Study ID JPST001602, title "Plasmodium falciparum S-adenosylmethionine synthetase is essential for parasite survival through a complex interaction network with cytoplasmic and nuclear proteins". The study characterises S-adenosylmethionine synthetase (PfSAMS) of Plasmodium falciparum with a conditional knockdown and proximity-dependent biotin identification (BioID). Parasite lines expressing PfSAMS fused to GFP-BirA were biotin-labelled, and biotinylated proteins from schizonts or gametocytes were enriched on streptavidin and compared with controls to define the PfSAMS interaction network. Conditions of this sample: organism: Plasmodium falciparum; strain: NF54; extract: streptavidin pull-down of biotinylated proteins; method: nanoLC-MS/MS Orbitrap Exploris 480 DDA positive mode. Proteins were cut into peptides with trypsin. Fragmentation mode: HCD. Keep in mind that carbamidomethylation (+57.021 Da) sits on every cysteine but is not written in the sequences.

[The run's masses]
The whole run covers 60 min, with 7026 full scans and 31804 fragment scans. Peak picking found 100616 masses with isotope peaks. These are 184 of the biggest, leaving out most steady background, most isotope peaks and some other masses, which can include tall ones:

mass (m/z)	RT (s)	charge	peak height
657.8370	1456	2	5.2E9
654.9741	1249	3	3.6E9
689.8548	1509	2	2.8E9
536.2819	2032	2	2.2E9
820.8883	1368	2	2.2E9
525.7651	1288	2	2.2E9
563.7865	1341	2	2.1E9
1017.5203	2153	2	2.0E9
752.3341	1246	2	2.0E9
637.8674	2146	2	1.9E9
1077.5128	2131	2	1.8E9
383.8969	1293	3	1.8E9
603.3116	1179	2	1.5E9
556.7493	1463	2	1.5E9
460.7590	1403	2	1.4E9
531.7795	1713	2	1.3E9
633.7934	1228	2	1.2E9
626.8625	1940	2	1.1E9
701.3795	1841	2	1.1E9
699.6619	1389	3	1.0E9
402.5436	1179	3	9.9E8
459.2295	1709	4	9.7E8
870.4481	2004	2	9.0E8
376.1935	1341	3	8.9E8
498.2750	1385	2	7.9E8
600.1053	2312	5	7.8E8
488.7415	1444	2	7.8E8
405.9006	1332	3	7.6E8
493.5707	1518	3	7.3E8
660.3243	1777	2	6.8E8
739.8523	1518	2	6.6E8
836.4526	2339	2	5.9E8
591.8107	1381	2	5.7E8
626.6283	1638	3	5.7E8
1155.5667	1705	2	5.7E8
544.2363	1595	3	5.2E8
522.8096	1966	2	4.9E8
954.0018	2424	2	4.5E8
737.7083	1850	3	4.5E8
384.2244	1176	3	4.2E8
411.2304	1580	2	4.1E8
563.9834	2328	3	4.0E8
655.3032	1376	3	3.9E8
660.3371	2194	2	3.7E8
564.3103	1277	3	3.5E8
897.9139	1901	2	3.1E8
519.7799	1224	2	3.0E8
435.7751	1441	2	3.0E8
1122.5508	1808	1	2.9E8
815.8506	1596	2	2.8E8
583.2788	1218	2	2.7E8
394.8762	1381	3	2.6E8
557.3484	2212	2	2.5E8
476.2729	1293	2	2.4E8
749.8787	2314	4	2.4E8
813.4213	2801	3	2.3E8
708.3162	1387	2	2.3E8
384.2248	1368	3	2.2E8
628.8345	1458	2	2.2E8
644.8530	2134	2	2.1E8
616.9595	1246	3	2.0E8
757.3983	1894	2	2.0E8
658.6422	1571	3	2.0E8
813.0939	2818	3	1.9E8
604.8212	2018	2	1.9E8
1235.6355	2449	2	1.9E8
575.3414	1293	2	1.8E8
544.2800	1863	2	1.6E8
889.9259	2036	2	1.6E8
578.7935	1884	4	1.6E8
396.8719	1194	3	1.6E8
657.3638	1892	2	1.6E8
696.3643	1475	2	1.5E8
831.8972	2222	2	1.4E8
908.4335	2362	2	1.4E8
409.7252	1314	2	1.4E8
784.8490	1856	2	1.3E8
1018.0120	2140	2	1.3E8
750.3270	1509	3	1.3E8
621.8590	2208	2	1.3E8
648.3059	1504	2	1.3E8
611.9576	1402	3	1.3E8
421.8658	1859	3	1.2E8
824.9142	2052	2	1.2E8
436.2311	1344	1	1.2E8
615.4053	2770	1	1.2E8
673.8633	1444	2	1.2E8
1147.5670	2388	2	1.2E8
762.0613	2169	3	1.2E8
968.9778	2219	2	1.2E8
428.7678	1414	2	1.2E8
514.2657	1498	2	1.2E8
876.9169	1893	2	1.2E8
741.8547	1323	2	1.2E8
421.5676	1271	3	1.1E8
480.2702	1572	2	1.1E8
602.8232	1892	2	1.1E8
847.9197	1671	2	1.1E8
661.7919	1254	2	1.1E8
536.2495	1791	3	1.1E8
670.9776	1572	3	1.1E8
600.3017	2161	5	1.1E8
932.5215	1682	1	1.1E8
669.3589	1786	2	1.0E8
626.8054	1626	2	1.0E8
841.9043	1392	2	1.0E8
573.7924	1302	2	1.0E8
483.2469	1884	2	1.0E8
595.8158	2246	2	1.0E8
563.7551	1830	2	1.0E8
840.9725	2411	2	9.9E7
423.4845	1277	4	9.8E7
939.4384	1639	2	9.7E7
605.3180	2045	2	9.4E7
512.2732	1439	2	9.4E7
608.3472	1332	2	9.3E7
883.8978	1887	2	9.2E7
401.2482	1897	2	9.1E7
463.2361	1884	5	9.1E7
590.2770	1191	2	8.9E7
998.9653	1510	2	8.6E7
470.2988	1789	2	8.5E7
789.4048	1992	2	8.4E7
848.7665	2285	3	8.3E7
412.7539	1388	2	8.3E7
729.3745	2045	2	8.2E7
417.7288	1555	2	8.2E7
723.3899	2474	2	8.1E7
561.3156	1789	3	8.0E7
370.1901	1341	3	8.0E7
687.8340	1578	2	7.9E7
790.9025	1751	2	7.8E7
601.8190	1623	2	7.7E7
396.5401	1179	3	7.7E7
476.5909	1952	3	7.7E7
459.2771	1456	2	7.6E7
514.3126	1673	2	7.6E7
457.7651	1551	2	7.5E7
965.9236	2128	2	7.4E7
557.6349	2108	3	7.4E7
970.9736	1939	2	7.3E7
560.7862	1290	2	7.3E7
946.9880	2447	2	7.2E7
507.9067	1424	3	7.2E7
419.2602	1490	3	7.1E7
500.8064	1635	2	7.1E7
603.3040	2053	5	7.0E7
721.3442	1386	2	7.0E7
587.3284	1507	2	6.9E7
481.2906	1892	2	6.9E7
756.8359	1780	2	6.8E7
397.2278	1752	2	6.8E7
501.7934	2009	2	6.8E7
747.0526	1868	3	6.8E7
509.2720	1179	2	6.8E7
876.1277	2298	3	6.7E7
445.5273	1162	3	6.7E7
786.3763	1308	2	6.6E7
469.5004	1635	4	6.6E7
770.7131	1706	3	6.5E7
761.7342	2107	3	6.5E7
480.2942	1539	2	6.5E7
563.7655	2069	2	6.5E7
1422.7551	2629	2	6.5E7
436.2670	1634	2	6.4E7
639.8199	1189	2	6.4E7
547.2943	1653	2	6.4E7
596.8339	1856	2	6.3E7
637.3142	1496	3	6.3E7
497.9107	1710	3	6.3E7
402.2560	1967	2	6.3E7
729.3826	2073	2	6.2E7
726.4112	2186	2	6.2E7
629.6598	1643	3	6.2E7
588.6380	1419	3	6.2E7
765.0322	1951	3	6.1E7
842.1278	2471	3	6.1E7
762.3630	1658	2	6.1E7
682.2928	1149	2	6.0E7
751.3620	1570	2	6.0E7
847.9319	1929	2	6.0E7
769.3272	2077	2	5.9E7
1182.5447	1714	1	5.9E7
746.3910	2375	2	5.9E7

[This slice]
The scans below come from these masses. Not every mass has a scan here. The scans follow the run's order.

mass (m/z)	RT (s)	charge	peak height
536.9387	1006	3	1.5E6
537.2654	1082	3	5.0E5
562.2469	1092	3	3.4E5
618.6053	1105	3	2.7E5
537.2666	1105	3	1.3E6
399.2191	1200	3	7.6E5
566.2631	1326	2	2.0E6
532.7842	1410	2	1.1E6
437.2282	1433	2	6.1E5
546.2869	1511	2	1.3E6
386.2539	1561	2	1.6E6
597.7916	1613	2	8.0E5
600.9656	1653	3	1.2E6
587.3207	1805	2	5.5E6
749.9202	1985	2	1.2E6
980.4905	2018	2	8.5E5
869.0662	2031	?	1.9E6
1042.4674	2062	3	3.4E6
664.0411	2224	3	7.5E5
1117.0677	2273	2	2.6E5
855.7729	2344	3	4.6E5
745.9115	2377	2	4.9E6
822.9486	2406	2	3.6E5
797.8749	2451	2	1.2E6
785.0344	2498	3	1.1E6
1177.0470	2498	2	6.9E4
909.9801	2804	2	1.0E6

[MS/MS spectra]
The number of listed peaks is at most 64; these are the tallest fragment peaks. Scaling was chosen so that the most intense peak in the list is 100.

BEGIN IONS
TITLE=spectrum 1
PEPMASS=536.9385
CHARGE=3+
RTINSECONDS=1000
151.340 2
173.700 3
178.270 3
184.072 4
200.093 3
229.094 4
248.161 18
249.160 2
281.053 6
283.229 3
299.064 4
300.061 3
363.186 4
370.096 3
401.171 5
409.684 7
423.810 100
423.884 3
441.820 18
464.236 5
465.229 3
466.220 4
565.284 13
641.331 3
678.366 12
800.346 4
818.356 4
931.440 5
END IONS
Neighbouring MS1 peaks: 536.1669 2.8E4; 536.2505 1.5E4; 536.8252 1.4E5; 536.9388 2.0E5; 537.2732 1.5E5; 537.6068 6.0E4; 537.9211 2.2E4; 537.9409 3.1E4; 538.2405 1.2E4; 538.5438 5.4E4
Sequence: NNVHHDTILTTDTK [0.99]
Ions assigned:
b2 229.094
y2 248.161
y3 363.186
b7-17(2+) 401.171
b7(2+) 409.684
y4 464.236
b4 465.229
b8(2+) 466.220
y5 565.284
y11(2+) 641.331
y6 678.366
b7-18 800.346
b7 818.356
b8 931.440

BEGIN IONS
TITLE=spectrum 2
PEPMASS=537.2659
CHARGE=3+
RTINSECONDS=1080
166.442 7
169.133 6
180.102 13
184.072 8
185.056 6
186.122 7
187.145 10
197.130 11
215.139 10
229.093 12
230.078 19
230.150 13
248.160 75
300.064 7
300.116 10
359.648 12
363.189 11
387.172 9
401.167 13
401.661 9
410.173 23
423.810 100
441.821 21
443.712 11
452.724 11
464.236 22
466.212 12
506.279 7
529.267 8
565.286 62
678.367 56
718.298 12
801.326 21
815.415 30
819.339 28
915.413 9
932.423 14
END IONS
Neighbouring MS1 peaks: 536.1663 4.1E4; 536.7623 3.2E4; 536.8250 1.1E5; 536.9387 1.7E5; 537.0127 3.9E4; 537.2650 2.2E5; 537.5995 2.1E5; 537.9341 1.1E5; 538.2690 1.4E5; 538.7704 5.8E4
Compared with scan 1, the neutral mass is about 0.98 Da heavier. Shared peaks include that scan's y2, y3, y4, y5 and y6. Shifted by that mass, divided by the ion's charge: that scan's b2 to 230.078, b7 to 819.339, b7(2+) to 410.173, b8 to 932.423.
Sequence: N[Deamidated]NVHHDTILTTDTK [0.70]; NN[Deamidated]VHHDTILTTDTK [0.30]
Ions assigned (first sequence):
TI-28 internal 187.145
TI-18 internal 197.130
TI internal 215.139
b2 230.078
y2-18 230.150
y2 248.160
b6(2+) 359.648
y3 363.189
b7-18(2+) 401.167
b7-17(2+) 401.661
b7(2+) 410.173
y4 464.236
y5 565.286
y6 678.367
b6 718.298
b7-18 801.326
b7 819.339
b8 932.423

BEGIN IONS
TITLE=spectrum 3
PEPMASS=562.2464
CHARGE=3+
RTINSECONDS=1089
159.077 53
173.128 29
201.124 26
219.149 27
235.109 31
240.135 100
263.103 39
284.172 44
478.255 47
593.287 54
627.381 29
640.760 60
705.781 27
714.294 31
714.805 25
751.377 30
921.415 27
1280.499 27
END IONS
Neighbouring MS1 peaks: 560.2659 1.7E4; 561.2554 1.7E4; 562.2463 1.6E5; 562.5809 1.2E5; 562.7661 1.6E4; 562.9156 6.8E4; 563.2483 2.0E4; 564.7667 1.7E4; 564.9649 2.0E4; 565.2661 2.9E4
Sequence: GTVFDEDDNVDGHHK [0.99]
Ions assigned:
b2 159.077
TV-28 internal 173.128
TV internal 201.124
FD-28 internal 235.109
b3-18 240.135
FD internal 263.103
y2 284.172
y4 478.255
y5 593.287
y11(2+) 640.760
y12-17(2+) 705.781
y12(2+) 714.294
y8 921.415
y11 1280.499

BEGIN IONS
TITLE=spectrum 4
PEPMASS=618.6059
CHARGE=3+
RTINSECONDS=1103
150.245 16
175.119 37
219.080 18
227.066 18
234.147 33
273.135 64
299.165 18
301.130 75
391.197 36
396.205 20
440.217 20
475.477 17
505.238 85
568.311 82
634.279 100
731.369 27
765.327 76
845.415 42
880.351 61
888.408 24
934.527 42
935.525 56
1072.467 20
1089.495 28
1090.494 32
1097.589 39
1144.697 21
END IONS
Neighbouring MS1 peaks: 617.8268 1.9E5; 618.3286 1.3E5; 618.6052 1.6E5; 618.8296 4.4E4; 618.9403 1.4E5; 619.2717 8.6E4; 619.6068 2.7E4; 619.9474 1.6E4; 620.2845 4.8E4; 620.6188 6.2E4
Sequence: KPNDIYNEDMENSER [0.99]
Ions assigned:
y1 175.119
y3 391.197
PNDI internal 440.217
y4 505.238
b5 568.311
y5 634.279
b6 731.369
y6 765.327
b7 845.415
y7 880.351
b9-17 1072.467
b9 1089.495
b9 isotope 1090.494

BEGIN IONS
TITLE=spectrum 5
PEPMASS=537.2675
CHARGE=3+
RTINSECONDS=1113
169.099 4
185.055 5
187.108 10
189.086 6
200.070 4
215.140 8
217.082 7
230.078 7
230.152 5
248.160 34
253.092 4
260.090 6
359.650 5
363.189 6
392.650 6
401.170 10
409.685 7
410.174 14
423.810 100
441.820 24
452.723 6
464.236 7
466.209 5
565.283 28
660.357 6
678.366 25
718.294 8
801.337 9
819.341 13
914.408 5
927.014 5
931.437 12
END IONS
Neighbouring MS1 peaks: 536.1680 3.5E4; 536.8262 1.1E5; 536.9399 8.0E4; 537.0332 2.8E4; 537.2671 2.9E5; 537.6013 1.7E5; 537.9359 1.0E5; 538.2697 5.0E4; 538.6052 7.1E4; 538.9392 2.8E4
Compared with scan 1, the neutral mass is about 0.99 Da heavier. The peaks in common include that scan's y2, y3, y4, y5 and y6. Moved by the same mass, divided by the ion's charge: scan 1's b2 to 230.078, b4 to 466.209, b7 to 819.341, b7(2+) to 410.174.
Sequence: N[Deamidated]NVHHDTILTTDTK [0.70]; NN[Deamidated]VHHDTILTTDTK [0.30]
Ions assigned (first sequence):
DT-28 internal 189.086
TI internal 215.140
DT internal 217.082
b2 230.078
y2-18 230.152
y2 248.160
HD internal 253.092
b6(2+) 359.650
y3 363.189
b7-18(2+) 401.170
b7(2+) 410.174
y4 464.236
b4 466.209
y5 565.283
y6-18 660.357
y6 678.366
b6 718.294
b7-18 801.337
b7 819.341
b8-18 914.408

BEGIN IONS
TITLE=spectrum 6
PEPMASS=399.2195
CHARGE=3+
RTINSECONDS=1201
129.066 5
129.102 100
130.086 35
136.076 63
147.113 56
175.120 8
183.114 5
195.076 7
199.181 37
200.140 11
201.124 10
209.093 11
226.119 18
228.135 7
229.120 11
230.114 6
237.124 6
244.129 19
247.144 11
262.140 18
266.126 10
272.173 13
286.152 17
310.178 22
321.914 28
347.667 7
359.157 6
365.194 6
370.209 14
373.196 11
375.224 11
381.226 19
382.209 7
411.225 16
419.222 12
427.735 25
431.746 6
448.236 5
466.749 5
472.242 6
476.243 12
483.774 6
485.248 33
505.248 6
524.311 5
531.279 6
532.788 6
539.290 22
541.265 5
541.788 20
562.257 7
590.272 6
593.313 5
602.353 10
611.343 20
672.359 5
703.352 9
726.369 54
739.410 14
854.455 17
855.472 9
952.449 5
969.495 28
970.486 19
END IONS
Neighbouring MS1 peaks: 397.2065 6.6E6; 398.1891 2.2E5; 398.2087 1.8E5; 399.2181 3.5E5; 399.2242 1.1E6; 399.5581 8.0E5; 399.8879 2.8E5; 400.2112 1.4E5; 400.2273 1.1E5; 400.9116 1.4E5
Sequence: TQNLHNIIDK [0.99]
Ions assigned:
y1-18 129.102
y1-17 130.086
y1 147.113
b2 230.114
y2-18 244.129
y2 262.140
NLH internal 365.194
y6(2+) 370.209
y3 375.224
y8(2+) 483.774
y9-17(2+) 539.290
y5 602.353
y6 739.410

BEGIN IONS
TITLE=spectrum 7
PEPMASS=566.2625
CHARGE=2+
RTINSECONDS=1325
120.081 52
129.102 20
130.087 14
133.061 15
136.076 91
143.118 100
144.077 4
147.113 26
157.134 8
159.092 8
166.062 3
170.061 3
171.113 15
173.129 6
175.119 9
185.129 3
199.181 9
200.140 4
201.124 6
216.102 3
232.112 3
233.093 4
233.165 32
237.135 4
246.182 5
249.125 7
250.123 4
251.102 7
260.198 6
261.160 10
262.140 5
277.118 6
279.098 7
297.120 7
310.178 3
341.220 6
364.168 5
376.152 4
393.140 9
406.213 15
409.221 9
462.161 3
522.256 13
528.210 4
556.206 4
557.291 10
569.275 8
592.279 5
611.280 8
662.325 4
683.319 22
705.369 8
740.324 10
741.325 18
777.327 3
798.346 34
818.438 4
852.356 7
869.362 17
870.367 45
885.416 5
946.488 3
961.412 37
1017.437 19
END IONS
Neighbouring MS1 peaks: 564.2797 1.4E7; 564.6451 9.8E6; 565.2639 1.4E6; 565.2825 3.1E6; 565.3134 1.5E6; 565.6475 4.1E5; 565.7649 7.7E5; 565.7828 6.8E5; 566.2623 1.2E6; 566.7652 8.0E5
Sequence: GIYDNYCVK [0.99]
Ions assigned:
y1-18 129.102
y1-17 130.087
imm Y 136.076
a2 143.118
y1 147.113
b2 171.113
y2 246.182
YD-28 internal 251.102
YD internal 279.098
YDN internal 393.140
y3 406.213
YDNY internal 556.206
y4 569.275
y5 683.319
y6 798.346
y7 961.412

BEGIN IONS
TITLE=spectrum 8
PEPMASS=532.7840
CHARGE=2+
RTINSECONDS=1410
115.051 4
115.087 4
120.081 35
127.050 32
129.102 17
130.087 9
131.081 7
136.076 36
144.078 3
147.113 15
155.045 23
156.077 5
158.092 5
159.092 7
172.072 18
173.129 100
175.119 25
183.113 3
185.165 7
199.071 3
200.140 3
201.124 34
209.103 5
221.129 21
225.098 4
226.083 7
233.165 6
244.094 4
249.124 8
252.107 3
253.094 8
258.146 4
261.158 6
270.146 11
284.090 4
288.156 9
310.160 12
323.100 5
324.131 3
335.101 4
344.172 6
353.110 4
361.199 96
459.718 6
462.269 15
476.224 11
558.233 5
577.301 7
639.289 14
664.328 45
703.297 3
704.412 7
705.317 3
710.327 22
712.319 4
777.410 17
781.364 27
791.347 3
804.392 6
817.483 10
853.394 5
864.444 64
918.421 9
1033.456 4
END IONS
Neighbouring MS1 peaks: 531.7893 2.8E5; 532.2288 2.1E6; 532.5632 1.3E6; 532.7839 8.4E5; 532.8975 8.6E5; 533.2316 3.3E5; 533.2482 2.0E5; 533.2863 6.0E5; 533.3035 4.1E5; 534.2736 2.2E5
Sequence: SLSISDSSIR [0.99]
Ions assigned:
y1-17 158.092
a2 173.129
y1 175.119
b2-18 183.113
b2 201.124
b3-18 270.146
b3 288.156
y4 462.269
y5 577.301
y6 664.328
y7 777.410
y8 864.444

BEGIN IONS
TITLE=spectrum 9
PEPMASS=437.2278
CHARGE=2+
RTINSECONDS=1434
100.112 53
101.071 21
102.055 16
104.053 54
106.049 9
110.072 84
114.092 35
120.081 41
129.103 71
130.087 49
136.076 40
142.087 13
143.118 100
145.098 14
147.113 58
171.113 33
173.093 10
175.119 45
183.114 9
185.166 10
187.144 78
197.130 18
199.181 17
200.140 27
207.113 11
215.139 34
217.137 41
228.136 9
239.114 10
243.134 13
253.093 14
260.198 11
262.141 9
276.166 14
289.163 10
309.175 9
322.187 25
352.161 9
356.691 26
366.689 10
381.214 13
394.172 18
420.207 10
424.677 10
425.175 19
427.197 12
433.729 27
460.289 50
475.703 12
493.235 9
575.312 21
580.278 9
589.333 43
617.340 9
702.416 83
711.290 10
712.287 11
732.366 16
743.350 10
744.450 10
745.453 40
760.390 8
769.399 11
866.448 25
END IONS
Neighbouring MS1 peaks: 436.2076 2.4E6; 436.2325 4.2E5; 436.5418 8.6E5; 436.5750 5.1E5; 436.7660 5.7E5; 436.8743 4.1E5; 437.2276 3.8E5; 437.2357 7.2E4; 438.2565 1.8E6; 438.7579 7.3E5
Sequence: [Acetyl]-VDHVSFK [0.99]
Ions assigned:
imm H 110.072
a1 114.092
imm F 120.081
y1-18 129.103
y1-17 130.087
b1 142.087
y1 147.113
y5(2+) 309.175
DHV internal 352.161
y6(2+) 366.689
y3 381.214
b3 394.172
b4 493.235
b5 580.278
y5 617.340
y6 732.366

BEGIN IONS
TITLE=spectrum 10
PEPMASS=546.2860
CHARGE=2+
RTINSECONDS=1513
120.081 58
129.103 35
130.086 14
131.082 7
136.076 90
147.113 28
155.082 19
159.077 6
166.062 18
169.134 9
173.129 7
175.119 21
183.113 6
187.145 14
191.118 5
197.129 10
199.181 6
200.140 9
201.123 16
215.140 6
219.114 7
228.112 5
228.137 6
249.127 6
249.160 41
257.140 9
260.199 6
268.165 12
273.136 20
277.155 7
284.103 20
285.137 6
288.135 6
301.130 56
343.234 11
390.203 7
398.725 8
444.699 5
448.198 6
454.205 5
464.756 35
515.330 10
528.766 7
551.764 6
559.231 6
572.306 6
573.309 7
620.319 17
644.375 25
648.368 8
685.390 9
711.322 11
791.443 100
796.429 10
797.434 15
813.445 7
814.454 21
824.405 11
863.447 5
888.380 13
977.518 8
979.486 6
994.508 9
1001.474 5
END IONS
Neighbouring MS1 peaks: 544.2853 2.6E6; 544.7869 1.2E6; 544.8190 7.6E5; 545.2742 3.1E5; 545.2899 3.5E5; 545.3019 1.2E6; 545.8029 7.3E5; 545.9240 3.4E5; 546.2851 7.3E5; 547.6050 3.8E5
Sequence: YHFEIINR [0.99]
Ions assigned:
imm F 120.081
imm Y 136.076
y1 175.119
IN-28 internal 200.140
IN internal 228.137
HF-28 internal 257.140
a2 273.136
HF internal 285.137
b2 301.130
FEI internal 390.203
b3 448.198
y7(2+) 464.756
y4 515.330
b4-18 559.231
y5 644.375
y6 791.443

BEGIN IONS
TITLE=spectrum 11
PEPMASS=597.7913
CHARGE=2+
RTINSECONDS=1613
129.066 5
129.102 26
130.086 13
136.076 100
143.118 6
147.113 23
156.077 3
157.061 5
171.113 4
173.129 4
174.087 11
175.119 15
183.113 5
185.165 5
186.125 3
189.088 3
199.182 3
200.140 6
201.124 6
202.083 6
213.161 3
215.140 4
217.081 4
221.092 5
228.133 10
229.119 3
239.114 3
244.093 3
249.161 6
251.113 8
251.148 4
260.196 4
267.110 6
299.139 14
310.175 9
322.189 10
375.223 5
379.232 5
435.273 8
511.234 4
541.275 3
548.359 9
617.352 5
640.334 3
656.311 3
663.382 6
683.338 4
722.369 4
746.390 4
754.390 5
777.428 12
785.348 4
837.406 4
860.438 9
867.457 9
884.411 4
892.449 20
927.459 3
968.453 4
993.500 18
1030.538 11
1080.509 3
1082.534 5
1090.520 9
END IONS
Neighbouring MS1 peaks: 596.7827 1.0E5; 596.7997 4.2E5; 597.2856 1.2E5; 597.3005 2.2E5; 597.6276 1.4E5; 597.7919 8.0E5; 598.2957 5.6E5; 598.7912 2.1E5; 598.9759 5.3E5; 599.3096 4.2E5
Sequence: NSTDNDLIFR [0.99]
Ions assigned:
a2 174.087
y1 175.119
b2 202.083
y2 322.189
y3 435.273
y4 548.359
y5 663.382
y6 777.428
y7 892.449
y8 993.500
Probable second peptide in the scan: YGLNELEVEK, charge 2, m/z 597.31; its peaks: y1 147.113, b2 221.092, y3 375.223, y5 617.352, y6 746.390, y7 860.438, y9 1030.538

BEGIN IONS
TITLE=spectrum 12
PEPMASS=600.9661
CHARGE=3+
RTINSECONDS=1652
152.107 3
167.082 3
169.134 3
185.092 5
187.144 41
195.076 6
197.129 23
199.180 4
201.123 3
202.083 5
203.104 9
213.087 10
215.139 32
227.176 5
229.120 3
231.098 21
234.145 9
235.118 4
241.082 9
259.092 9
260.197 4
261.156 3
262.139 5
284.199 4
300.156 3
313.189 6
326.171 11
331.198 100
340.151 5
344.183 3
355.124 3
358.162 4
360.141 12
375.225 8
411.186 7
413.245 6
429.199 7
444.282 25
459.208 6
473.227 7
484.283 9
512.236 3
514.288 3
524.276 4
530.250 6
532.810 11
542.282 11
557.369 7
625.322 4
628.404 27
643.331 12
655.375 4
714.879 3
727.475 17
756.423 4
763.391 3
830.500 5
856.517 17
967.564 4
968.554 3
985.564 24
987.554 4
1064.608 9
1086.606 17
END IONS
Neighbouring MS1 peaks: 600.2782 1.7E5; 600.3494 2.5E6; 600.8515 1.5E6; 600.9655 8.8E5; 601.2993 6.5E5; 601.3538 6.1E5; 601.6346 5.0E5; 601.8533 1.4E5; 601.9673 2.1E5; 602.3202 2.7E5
Sequence: EENSNYPHELLNTIK [0.90]
Ions assigned:
a2 231.098
b2-18 241.082
b2 259.092
y2 260.197
b3-18 355.124
y8(2+) 484.283
y9(2+) 532.810
y12(2+) 714.879
y13-17(2+) 763.391
y7 830.500
y8 967.564
y9 1064.608
Probable second peptide in the scan: ITEEVAIIPSK, charge 2, m/z 600.35; its peaks: b2 215.139, y2 234.145, y3 331.198, b3 344.183, y4 444.282, b4 473.227, y5 557.369, y6 628.404, b6 643.331, y7 727.475, y8 856.517, y9 985.564, y10 1086.606

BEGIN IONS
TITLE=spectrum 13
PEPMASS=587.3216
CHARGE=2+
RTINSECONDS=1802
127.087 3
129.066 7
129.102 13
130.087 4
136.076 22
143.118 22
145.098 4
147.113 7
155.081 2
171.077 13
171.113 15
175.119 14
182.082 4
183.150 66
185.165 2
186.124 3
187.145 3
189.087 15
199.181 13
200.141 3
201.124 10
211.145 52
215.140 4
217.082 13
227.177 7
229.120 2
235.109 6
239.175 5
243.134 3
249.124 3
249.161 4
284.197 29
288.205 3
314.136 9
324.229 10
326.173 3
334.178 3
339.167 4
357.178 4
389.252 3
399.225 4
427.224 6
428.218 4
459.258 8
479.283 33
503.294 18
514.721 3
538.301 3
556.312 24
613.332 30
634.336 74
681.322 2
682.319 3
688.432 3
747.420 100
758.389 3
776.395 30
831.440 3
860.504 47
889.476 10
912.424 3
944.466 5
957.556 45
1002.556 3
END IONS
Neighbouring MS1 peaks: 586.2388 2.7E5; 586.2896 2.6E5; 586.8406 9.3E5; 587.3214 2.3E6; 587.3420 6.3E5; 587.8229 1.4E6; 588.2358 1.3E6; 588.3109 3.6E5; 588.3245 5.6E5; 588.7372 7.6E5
Sequence: TDPLIMNTIR [0.99]
Ions assigned:
y1 175.119
PL-28 internal 183.150
TI-28 internal 187.145
a2 189.087
LI-28 internal 199.181
PL internal 211.145
TI internal 215.140
b2 217.082
LI internal 227.177
y2 288.205
b3 314.136
PLI internal 324.229
DPL internal 326.173
y3 389.252
a4 399.225
b4 427.224
y8(2+) 479.283
y4 503.294
y5 634.336
y6 747.420
y7 860.504
y8 957.556

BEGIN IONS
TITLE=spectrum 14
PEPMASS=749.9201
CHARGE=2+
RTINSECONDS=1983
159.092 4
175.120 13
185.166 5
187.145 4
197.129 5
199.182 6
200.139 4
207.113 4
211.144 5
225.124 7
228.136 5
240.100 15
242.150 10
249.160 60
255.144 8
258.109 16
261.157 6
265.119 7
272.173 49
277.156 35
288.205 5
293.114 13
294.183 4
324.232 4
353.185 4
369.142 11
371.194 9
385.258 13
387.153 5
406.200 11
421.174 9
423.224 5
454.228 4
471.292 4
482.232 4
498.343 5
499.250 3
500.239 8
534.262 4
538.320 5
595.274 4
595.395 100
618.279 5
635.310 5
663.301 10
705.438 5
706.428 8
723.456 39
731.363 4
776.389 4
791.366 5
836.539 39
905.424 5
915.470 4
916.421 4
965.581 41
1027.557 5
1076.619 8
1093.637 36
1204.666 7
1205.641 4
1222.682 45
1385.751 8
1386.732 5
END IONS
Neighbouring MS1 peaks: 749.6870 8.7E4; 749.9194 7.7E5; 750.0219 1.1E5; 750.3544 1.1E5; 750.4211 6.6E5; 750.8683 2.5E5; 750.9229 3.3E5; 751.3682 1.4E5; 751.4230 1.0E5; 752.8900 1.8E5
Sequence: IYEQELQPLLPR [0.99]
Ions assigned:
y1 175.120
PL internal 211.144
EQ-18 internal 240.100
LQ internal 242.150
a2 249.160
y2-17 255.144
EQ internal 258.109
YE-28 internal 265.119
y2 272.173
b2 277.156
YE internal 293.114
PLL internal 324.232
QEL-18 internal 353.185
EQE-18 internal 369.142
QEL internal 371.194
y3 385.258
EQE internal 387.153
b3 406.200
YEQ internal 421.174
y4 498.343
QELQ internal 499.250
EQEL internal 500.239
b4 534.262
y9-18(2+) 538.320
y5 595.395
a5 635.310
b5 663.301
y6-17 706.428
y6 723.456
b6 776.389
y7 836.539
y8 965.581
y9-17 1076.619
y9 1093.637
y10-18 1204.666
y10 1222.682
y11 1385.751

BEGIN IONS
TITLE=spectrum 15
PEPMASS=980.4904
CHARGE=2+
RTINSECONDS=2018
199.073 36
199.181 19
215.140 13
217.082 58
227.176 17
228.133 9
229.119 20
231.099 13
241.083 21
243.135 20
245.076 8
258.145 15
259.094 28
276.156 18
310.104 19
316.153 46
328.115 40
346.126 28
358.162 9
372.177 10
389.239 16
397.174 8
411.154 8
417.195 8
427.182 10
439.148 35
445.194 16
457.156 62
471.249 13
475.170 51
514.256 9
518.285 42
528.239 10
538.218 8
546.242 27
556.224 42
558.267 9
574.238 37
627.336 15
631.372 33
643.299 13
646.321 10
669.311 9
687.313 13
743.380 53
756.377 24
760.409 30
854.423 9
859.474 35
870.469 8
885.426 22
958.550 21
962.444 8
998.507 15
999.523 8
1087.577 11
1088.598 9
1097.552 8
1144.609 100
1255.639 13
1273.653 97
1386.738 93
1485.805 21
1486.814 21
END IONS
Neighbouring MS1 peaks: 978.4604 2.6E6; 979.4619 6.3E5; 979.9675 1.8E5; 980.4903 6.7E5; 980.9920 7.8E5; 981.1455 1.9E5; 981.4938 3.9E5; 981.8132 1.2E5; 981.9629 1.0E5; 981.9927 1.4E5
Sequence: EESEVIEGEVVEIEIEK [0.99]
Ions assigned:
ES-18 internal 199.073
IE-28 internal 215.140
ES internal 217.082
EV internal 229.119
a2 231.099
b2-18 241.083
IE internal 243.135
y2-18 258.145
b2 259.094
y2 276.156
SEV internal 316.153
b3-18 328.115
b3 346.126
EIE internal 372.177
y3 389.239
ESEV internal 445.194
b4-18 457.156
EVIE internal 471.249
b4 475.170
y4 518.285
a5 546.242
b5-18 556.224
b5 574.238
y5 631.372
b6-18 669.311
b6 687.313
y6-17 743.380
y6 760.409
y7 859.474
y8 958.550
y9 1087.577
y10 1144.609
y11-18 1255.639
y11 1273.653
y12 1386.738
y13 1485.805
y13 isotope 1486.814

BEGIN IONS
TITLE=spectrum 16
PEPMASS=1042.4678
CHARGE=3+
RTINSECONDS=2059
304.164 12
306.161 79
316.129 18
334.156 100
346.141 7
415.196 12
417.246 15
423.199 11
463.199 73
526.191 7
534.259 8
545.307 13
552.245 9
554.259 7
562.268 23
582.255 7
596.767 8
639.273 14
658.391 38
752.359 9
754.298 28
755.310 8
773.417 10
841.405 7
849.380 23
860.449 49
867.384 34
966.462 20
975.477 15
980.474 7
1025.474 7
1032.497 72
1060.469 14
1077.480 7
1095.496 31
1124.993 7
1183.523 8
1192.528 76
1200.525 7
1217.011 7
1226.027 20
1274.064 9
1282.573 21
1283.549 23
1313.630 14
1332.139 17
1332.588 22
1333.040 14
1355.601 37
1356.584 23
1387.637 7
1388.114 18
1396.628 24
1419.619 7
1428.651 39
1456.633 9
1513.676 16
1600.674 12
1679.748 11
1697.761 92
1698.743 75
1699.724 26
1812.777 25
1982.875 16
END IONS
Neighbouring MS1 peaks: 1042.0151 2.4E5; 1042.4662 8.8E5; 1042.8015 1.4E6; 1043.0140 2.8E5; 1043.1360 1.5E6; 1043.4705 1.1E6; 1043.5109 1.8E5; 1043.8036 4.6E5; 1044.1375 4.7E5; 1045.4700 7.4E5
Sequence: FWEVISDEHGIDPSGTYCGDSDLQLER [0.99]
Ions assigned:
y2 304.164
a2 306.161
WE internal 316.129
b2 334.156
WEV internal 415.196
y3 417.246
HGID internal 423.199
b3 463.199
y4 545.307
b4 562.268
y10(2+) 596.767
y5 658.391
y6 773.417
y15(2+) 849.380
y7 860.449
y8 975.477
y9 1032.497
y19(2+) 1060.469
y20(2+) 1124.993
y10 1192.528
b10 1200.525
y22-18(2+) 1217.011
y22(2+) 1226.027
y23-17(2+) 1274.064
y23(2+) 1282.573
b11 1313.630
y11 1355.601
y25-18(2+) 1387.637
y25-17(2+) 1388.114
y25(2+) 1396.628
b12 1428.651
y12 1456.633
y13 1513.676
y14 1600.674
y15-18 1679.748
y15 1697.761
y16 1812.777
y18 1982.875

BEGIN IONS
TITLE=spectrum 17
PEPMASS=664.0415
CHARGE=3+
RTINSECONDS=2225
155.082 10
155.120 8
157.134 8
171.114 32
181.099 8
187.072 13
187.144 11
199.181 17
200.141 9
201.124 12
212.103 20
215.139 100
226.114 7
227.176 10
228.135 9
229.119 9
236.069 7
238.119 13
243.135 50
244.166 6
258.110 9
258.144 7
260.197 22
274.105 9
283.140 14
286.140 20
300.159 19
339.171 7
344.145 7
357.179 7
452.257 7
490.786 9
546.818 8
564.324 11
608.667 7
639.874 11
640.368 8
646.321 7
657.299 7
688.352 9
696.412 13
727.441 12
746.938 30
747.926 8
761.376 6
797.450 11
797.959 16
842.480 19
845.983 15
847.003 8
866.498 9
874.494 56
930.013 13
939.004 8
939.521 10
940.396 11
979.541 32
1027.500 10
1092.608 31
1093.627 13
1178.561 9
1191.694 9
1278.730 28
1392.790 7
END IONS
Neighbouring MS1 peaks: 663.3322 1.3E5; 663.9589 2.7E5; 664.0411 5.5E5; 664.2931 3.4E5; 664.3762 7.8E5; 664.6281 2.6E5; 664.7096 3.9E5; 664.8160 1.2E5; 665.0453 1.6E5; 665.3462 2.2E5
Sequence: LEGPTTLSVLHDK[Biotin]ILK [0.75]; LEGPTTLSVLHDKILK[Biotin] [0.15]
Ions assigned (first sequence):
GP internal 155.082
EG internal 187.072
y3(2+) 187.144
IL-28 internal 199.181
LS internal 201.124
a2 215.139
IL internal 227.176
b2 243.135
y2 260.197
b3 300.159
GPTT internal 357.179
y7(2+) 546.818
y13(3+) 564.324
y9(2+) 639.874
y10(2+) 696.412
y4 727.441
y11(2+) 746.938
y12(2+) 797.450
y5 842.480
y13(2+) 845.983
y14(2+) 874.494
y15-18(2+) 930.013
y15(2+) 939.004
y6 979.541
y7 1092.608
y8 1191.694
y9 1278.730

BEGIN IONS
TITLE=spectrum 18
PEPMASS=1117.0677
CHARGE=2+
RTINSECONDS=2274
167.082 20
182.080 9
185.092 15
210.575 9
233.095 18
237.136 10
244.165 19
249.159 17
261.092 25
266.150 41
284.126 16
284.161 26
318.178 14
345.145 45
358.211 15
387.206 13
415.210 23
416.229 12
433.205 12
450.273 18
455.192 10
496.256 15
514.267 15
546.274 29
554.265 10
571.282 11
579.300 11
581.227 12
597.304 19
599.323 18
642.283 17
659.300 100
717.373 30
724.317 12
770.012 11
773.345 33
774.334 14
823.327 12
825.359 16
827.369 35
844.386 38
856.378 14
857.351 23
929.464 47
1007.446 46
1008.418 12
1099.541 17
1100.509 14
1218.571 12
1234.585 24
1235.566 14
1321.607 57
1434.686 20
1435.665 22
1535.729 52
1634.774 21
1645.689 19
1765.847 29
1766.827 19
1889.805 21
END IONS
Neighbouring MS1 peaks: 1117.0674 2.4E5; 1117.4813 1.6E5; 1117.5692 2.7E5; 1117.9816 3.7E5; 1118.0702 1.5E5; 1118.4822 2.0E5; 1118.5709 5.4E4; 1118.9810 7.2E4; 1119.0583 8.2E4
Sequence: IAPSVMVTISNLYANPEDGNK [0.99]
Ions assigned:
PS-18 internal 167.082
PS internal 185.092
PSV-18 internal 266.150
PSV internal 284.161
y3 318.178
y4 433.205
b5-18 450.273
PSVMV internal 514.267
b6 599.323
y6-17 642.283
y6 659.300
y7 773.345
y8 844.386
y9 1007.446
y11 1234.585
y12 1321.607
y13 1434.686
y14 1535.729
y16 1765.847

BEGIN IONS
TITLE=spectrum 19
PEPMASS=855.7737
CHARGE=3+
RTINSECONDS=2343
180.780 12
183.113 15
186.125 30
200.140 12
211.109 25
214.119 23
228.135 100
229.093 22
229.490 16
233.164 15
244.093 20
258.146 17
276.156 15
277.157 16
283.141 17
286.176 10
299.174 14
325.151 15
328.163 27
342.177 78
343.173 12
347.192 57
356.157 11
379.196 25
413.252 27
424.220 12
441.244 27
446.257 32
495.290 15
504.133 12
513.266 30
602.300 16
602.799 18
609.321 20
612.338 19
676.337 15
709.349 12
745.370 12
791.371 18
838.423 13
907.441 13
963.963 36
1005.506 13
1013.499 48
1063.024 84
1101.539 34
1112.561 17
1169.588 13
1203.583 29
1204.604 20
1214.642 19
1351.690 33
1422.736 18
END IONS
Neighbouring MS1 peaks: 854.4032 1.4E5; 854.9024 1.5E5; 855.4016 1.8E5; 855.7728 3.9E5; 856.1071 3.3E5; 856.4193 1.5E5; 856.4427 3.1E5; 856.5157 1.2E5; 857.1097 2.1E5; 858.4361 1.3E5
Sequence: LNNVVVNENFAHLSEYLYVAEK [0.99]
Ions assigned:
NV-28 internal 186.125
a2 200.140
b2-17 211.109
NV internal 214.119
b2 228.135
NN internal 229.093
NE internal 244.093
y2-18 258.146
y2 276.156
YL internal 277.157
b3-17 325.151
NNV internal 328.163
b3 342.177
y3 347.192
a4 413.252
b4-17 424.220
b4 441.244
y4 446.257
y5 609.321
b12(2+) 676.337
y16(2+) 963.963
y17(2+) 1013.499
y18(2+) 1063.024
y9 1101.539
y19(2+) 1112.561
y20(2+) 1169.588
y10 1214.642
b12 1351.690
y12 1422.736

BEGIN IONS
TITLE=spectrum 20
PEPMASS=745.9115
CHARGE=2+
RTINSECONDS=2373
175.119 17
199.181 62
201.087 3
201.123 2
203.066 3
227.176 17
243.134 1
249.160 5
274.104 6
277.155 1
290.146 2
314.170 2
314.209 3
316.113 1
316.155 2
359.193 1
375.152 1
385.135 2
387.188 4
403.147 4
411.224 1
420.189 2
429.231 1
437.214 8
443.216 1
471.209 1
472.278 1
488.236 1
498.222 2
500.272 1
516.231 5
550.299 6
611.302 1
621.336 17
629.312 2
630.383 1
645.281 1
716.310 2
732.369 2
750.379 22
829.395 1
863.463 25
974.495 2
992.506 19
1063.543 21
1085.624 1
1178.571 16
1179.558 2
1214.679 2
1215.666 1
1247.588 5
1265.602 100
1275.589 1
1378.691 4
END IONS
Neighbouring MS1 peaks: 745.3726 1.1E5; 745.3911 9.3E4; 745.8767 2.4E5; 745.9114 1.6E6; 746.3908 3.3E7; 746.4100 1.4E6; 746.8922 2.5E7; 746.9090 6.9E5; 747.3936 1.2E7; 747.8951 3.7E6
Sequence: YIENELVQILEK [0.90]
Ions assigned:
a2 249.160
b2 277.155
y5 630.383
y9 1085.624
b10 1215.666
Probable second peptide in the scan: LISDAELEAIFDR, charge 2, m/z 746.39; its peaks: y1 175.119, b2 227.176, y2 290.146, b3 314.209, y3 437.214, b5 500.272, y4 550.299, y5 621.336, b6 629.312, y6 750.379, y7 863.463, y8 992.506, y9 1063.543, y10 1178.571, y11 1265.602, y12 1378.691

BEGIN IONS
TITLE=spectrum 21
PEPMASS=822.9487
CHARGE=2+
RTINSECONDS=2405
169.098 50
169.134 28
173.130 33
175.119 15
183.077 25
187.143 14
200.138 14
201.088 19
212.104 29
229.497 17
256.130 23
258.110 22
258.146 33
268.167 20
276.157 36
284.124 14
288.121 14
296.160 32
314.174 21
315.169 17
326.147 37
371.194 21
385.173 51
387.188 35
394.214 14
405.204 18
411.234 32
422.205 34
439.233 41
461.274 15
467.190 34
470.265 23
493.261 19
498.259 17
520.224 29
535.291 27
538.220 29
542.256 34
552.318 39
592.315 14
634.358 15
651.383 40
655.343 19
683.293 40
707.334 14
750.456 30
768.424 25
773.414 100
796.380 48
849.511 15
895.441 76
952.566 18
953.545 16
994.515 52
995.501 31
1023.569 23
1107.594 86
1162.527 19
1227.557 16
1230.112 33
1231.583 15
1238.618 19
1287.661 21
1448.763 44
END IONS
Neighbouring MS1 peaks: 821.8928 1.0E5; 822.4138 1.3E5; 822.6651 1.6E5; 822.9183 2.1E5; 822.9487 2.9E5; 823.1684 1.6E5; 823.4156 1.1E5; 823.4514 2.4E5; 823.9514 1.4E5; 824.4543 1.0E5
Sequence: VPGGNILVVLYDEEK [0.99]
Ions assigned:
a2 169.134
PGG internal 212.104
y2-18 258.146
y2 276.157
PGGN internal 326.147
y3-18 387.188
y3 405.204
PGGNI internal 439.233
y4 520.224
PGGNIL internal 552.318
b7-17 634.358
b7 651.383
y5 683.293
b8 750.456
y14(2+) 773.414
y6 796.380
b9 849.511
y7 895.441
y8 994.515
y9 1107.594
y13 1448.763

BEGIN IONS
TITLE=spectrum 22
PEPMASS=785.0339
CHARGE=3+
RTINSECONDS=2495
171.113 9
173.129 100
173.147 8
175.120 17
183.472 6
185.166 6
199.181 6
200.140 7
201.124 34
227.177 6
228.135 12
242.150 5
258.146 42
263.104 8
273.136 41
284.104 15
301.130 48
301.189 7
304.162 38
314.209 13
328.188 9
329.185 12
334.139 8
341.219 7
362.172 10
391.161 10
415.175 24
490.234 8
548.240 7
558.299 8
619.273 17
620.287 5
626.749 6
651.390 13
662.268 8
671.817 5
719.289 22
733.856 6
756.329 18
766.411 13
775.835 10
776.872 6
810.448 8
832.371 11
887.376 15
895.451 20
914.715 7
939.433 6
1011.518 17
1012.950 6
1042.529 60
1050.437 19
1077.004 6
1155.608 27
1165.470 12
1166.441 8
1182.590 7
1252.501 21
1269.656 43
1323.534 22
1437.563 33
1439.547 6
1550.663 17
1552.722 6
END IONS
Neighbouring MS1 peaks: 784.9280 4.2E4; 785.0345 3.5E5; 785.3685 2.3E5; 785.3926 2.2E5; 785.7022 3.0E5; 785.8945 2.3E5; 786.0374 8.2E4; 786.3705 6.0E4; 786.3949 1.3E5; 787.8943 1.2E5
Sequence: SLGAFDVLLNASDYMHAEDER [0.99]
Ions assigned:
LG internal 171.113
a2 173.129
y1 175.120
LL-28 internal 199.181
LN-28 internal 200.140
b2 201.124
LL internal 227.177
LN internal 228.135
LGA internal 242.150
b3 258.146
FD internal 263.104
y5-18(2+) 301.130
a4 301.189
y2 304.162
DVL internal 328.188
b4 329.185
AFD internal 334.139
LLN internal 341.219
FDV internal 362.172
GAFD internal 391.161
y4 548.240
y5 619.273
y10(2+) 626.749
y11(2+) 662.268
y12(2+) 719.289
y6 756.329
y13(2+) 775.835
y14(2+) 832.371
y7 887.376
y16(2+) 939.433
y17(2+) 1012.950
y8 1050.437
y19(2+) 1077.004
y9 1165.470
y10 1252.501
y11 1323.534
y12 1437.563
y13 1550.663
Probable second peptide in the scan: NWNIFEDSLLYR, charge 2, m/z 785.39; its peaks: b3 415.175, y5 651.390, y6 766.411, y7 895.451, y8 1042.529, y9 1155.608, y10 1269.656

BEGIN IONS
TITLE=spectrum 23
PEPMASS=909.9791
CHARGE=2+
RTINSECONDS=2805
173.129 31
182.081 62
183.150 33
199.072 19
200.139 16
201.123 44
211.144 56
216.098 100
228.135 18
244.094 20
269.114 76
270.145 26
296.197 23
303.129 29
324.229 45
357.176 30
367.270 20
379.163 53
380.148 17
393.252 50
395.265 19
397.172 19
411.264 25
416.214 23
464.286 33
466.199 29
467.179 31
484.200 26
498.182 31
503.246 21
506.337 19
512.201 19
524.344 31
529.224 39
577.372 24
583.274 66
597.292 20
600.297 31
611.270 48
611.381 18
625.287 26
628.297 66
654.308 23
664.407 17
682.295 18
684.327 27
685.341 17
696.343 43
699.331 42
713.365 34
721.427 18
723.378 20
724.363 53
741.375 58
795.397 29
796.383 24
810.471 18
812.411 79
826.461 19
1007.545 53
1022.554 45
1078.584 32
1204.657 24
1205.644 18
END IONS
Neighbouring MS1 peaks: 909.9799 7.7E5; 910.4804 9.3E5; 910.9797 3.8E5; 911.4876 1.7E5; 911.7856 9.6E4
Sequence: VGDENLIAPLISLSQSY [0.99]
Ions assigned:
IS-28 internal 173.129
y1 182.081
PL-28 internal 183.150
NL-28 internal 200.139
IS internal 201.123
PL internal 211.144
SQ internal 216.098
NL internal 228.135
EN internal 244.094
y2 269.114
SQS internal 303.129
PLI internal 324.229
ENL internal 357.176
y3-18 379.163
y3-17 380.148
LIAP internal 395.265
y3 397.172
PLIS internal 411.264
SLSQ internal 416.214
y4-18 466.199
y4-17 467.179
y4 484.200
b5-17 498.182
PLISL internal 524.344
y5 597.292
a6 600.297
b6-17 611.270
PLISLS internal 611.381
b6 628.297
y6 684.327
b7-18 723.378
b7-17 724.363
b7 741.375
b8-17 795.397
b8 812.411
y9 1007.545
b10 1022.554
y10 1078.584
b12-18 1204.657
b12-17 1205.644

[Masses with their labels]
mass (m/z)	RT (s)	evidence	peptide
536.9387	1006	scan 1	NNVHHDTILTTDTK
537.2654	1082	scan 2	N[Deamidated]NVHHDTILTTDTK (site uncertain)
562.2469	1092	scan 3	GTVFDEDDNVDGHHK
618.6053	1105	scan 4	KPNDIYNEDMENSER
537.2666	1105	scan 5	N[Deamidated]NVHHDTILTTDTK (site uncertain)
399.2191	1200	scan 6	TQNLHNIIDK
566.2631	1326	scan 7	GIYDNYCVK
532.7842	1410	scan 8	SLSISDSSIR
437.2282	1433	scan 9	[Acetyl]-VDHVSFK
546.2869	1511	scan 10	YHFEIINR
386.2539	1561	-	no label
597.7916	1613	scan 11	NSTDNDLIFR
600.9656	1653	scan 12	EENSNYPHELLNTIK
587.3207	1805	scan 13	TDPLIMNTIR
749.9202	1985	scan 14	IYEQELQPLLPR
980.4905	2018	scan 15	EESEVIEGEVVEIEIEK
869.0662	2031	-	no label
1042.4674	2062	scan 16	FWEVISDEHGIDPSGTYCGDSDLQLER
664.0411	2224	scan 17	LEGPTTLSVLHDK[Biotin]ILK (site uncertain)
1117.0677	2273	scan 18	IAPSVMVTISNLYANPEDGNK
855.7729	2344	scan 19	LNNVVVNENFAHLSEYLYVAEK
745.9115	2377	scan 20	YIENELVQILEK
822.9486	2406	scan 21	VPGGNILVVLYDEEK
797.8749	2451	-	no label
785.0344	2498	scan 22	SLGAFDVLLNASDYMHAEDER
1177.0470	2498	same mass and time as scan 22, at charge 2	SLGAFDVLLNASDYMHAEDER
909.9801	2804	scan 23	VGDENLIAPLISLSQSY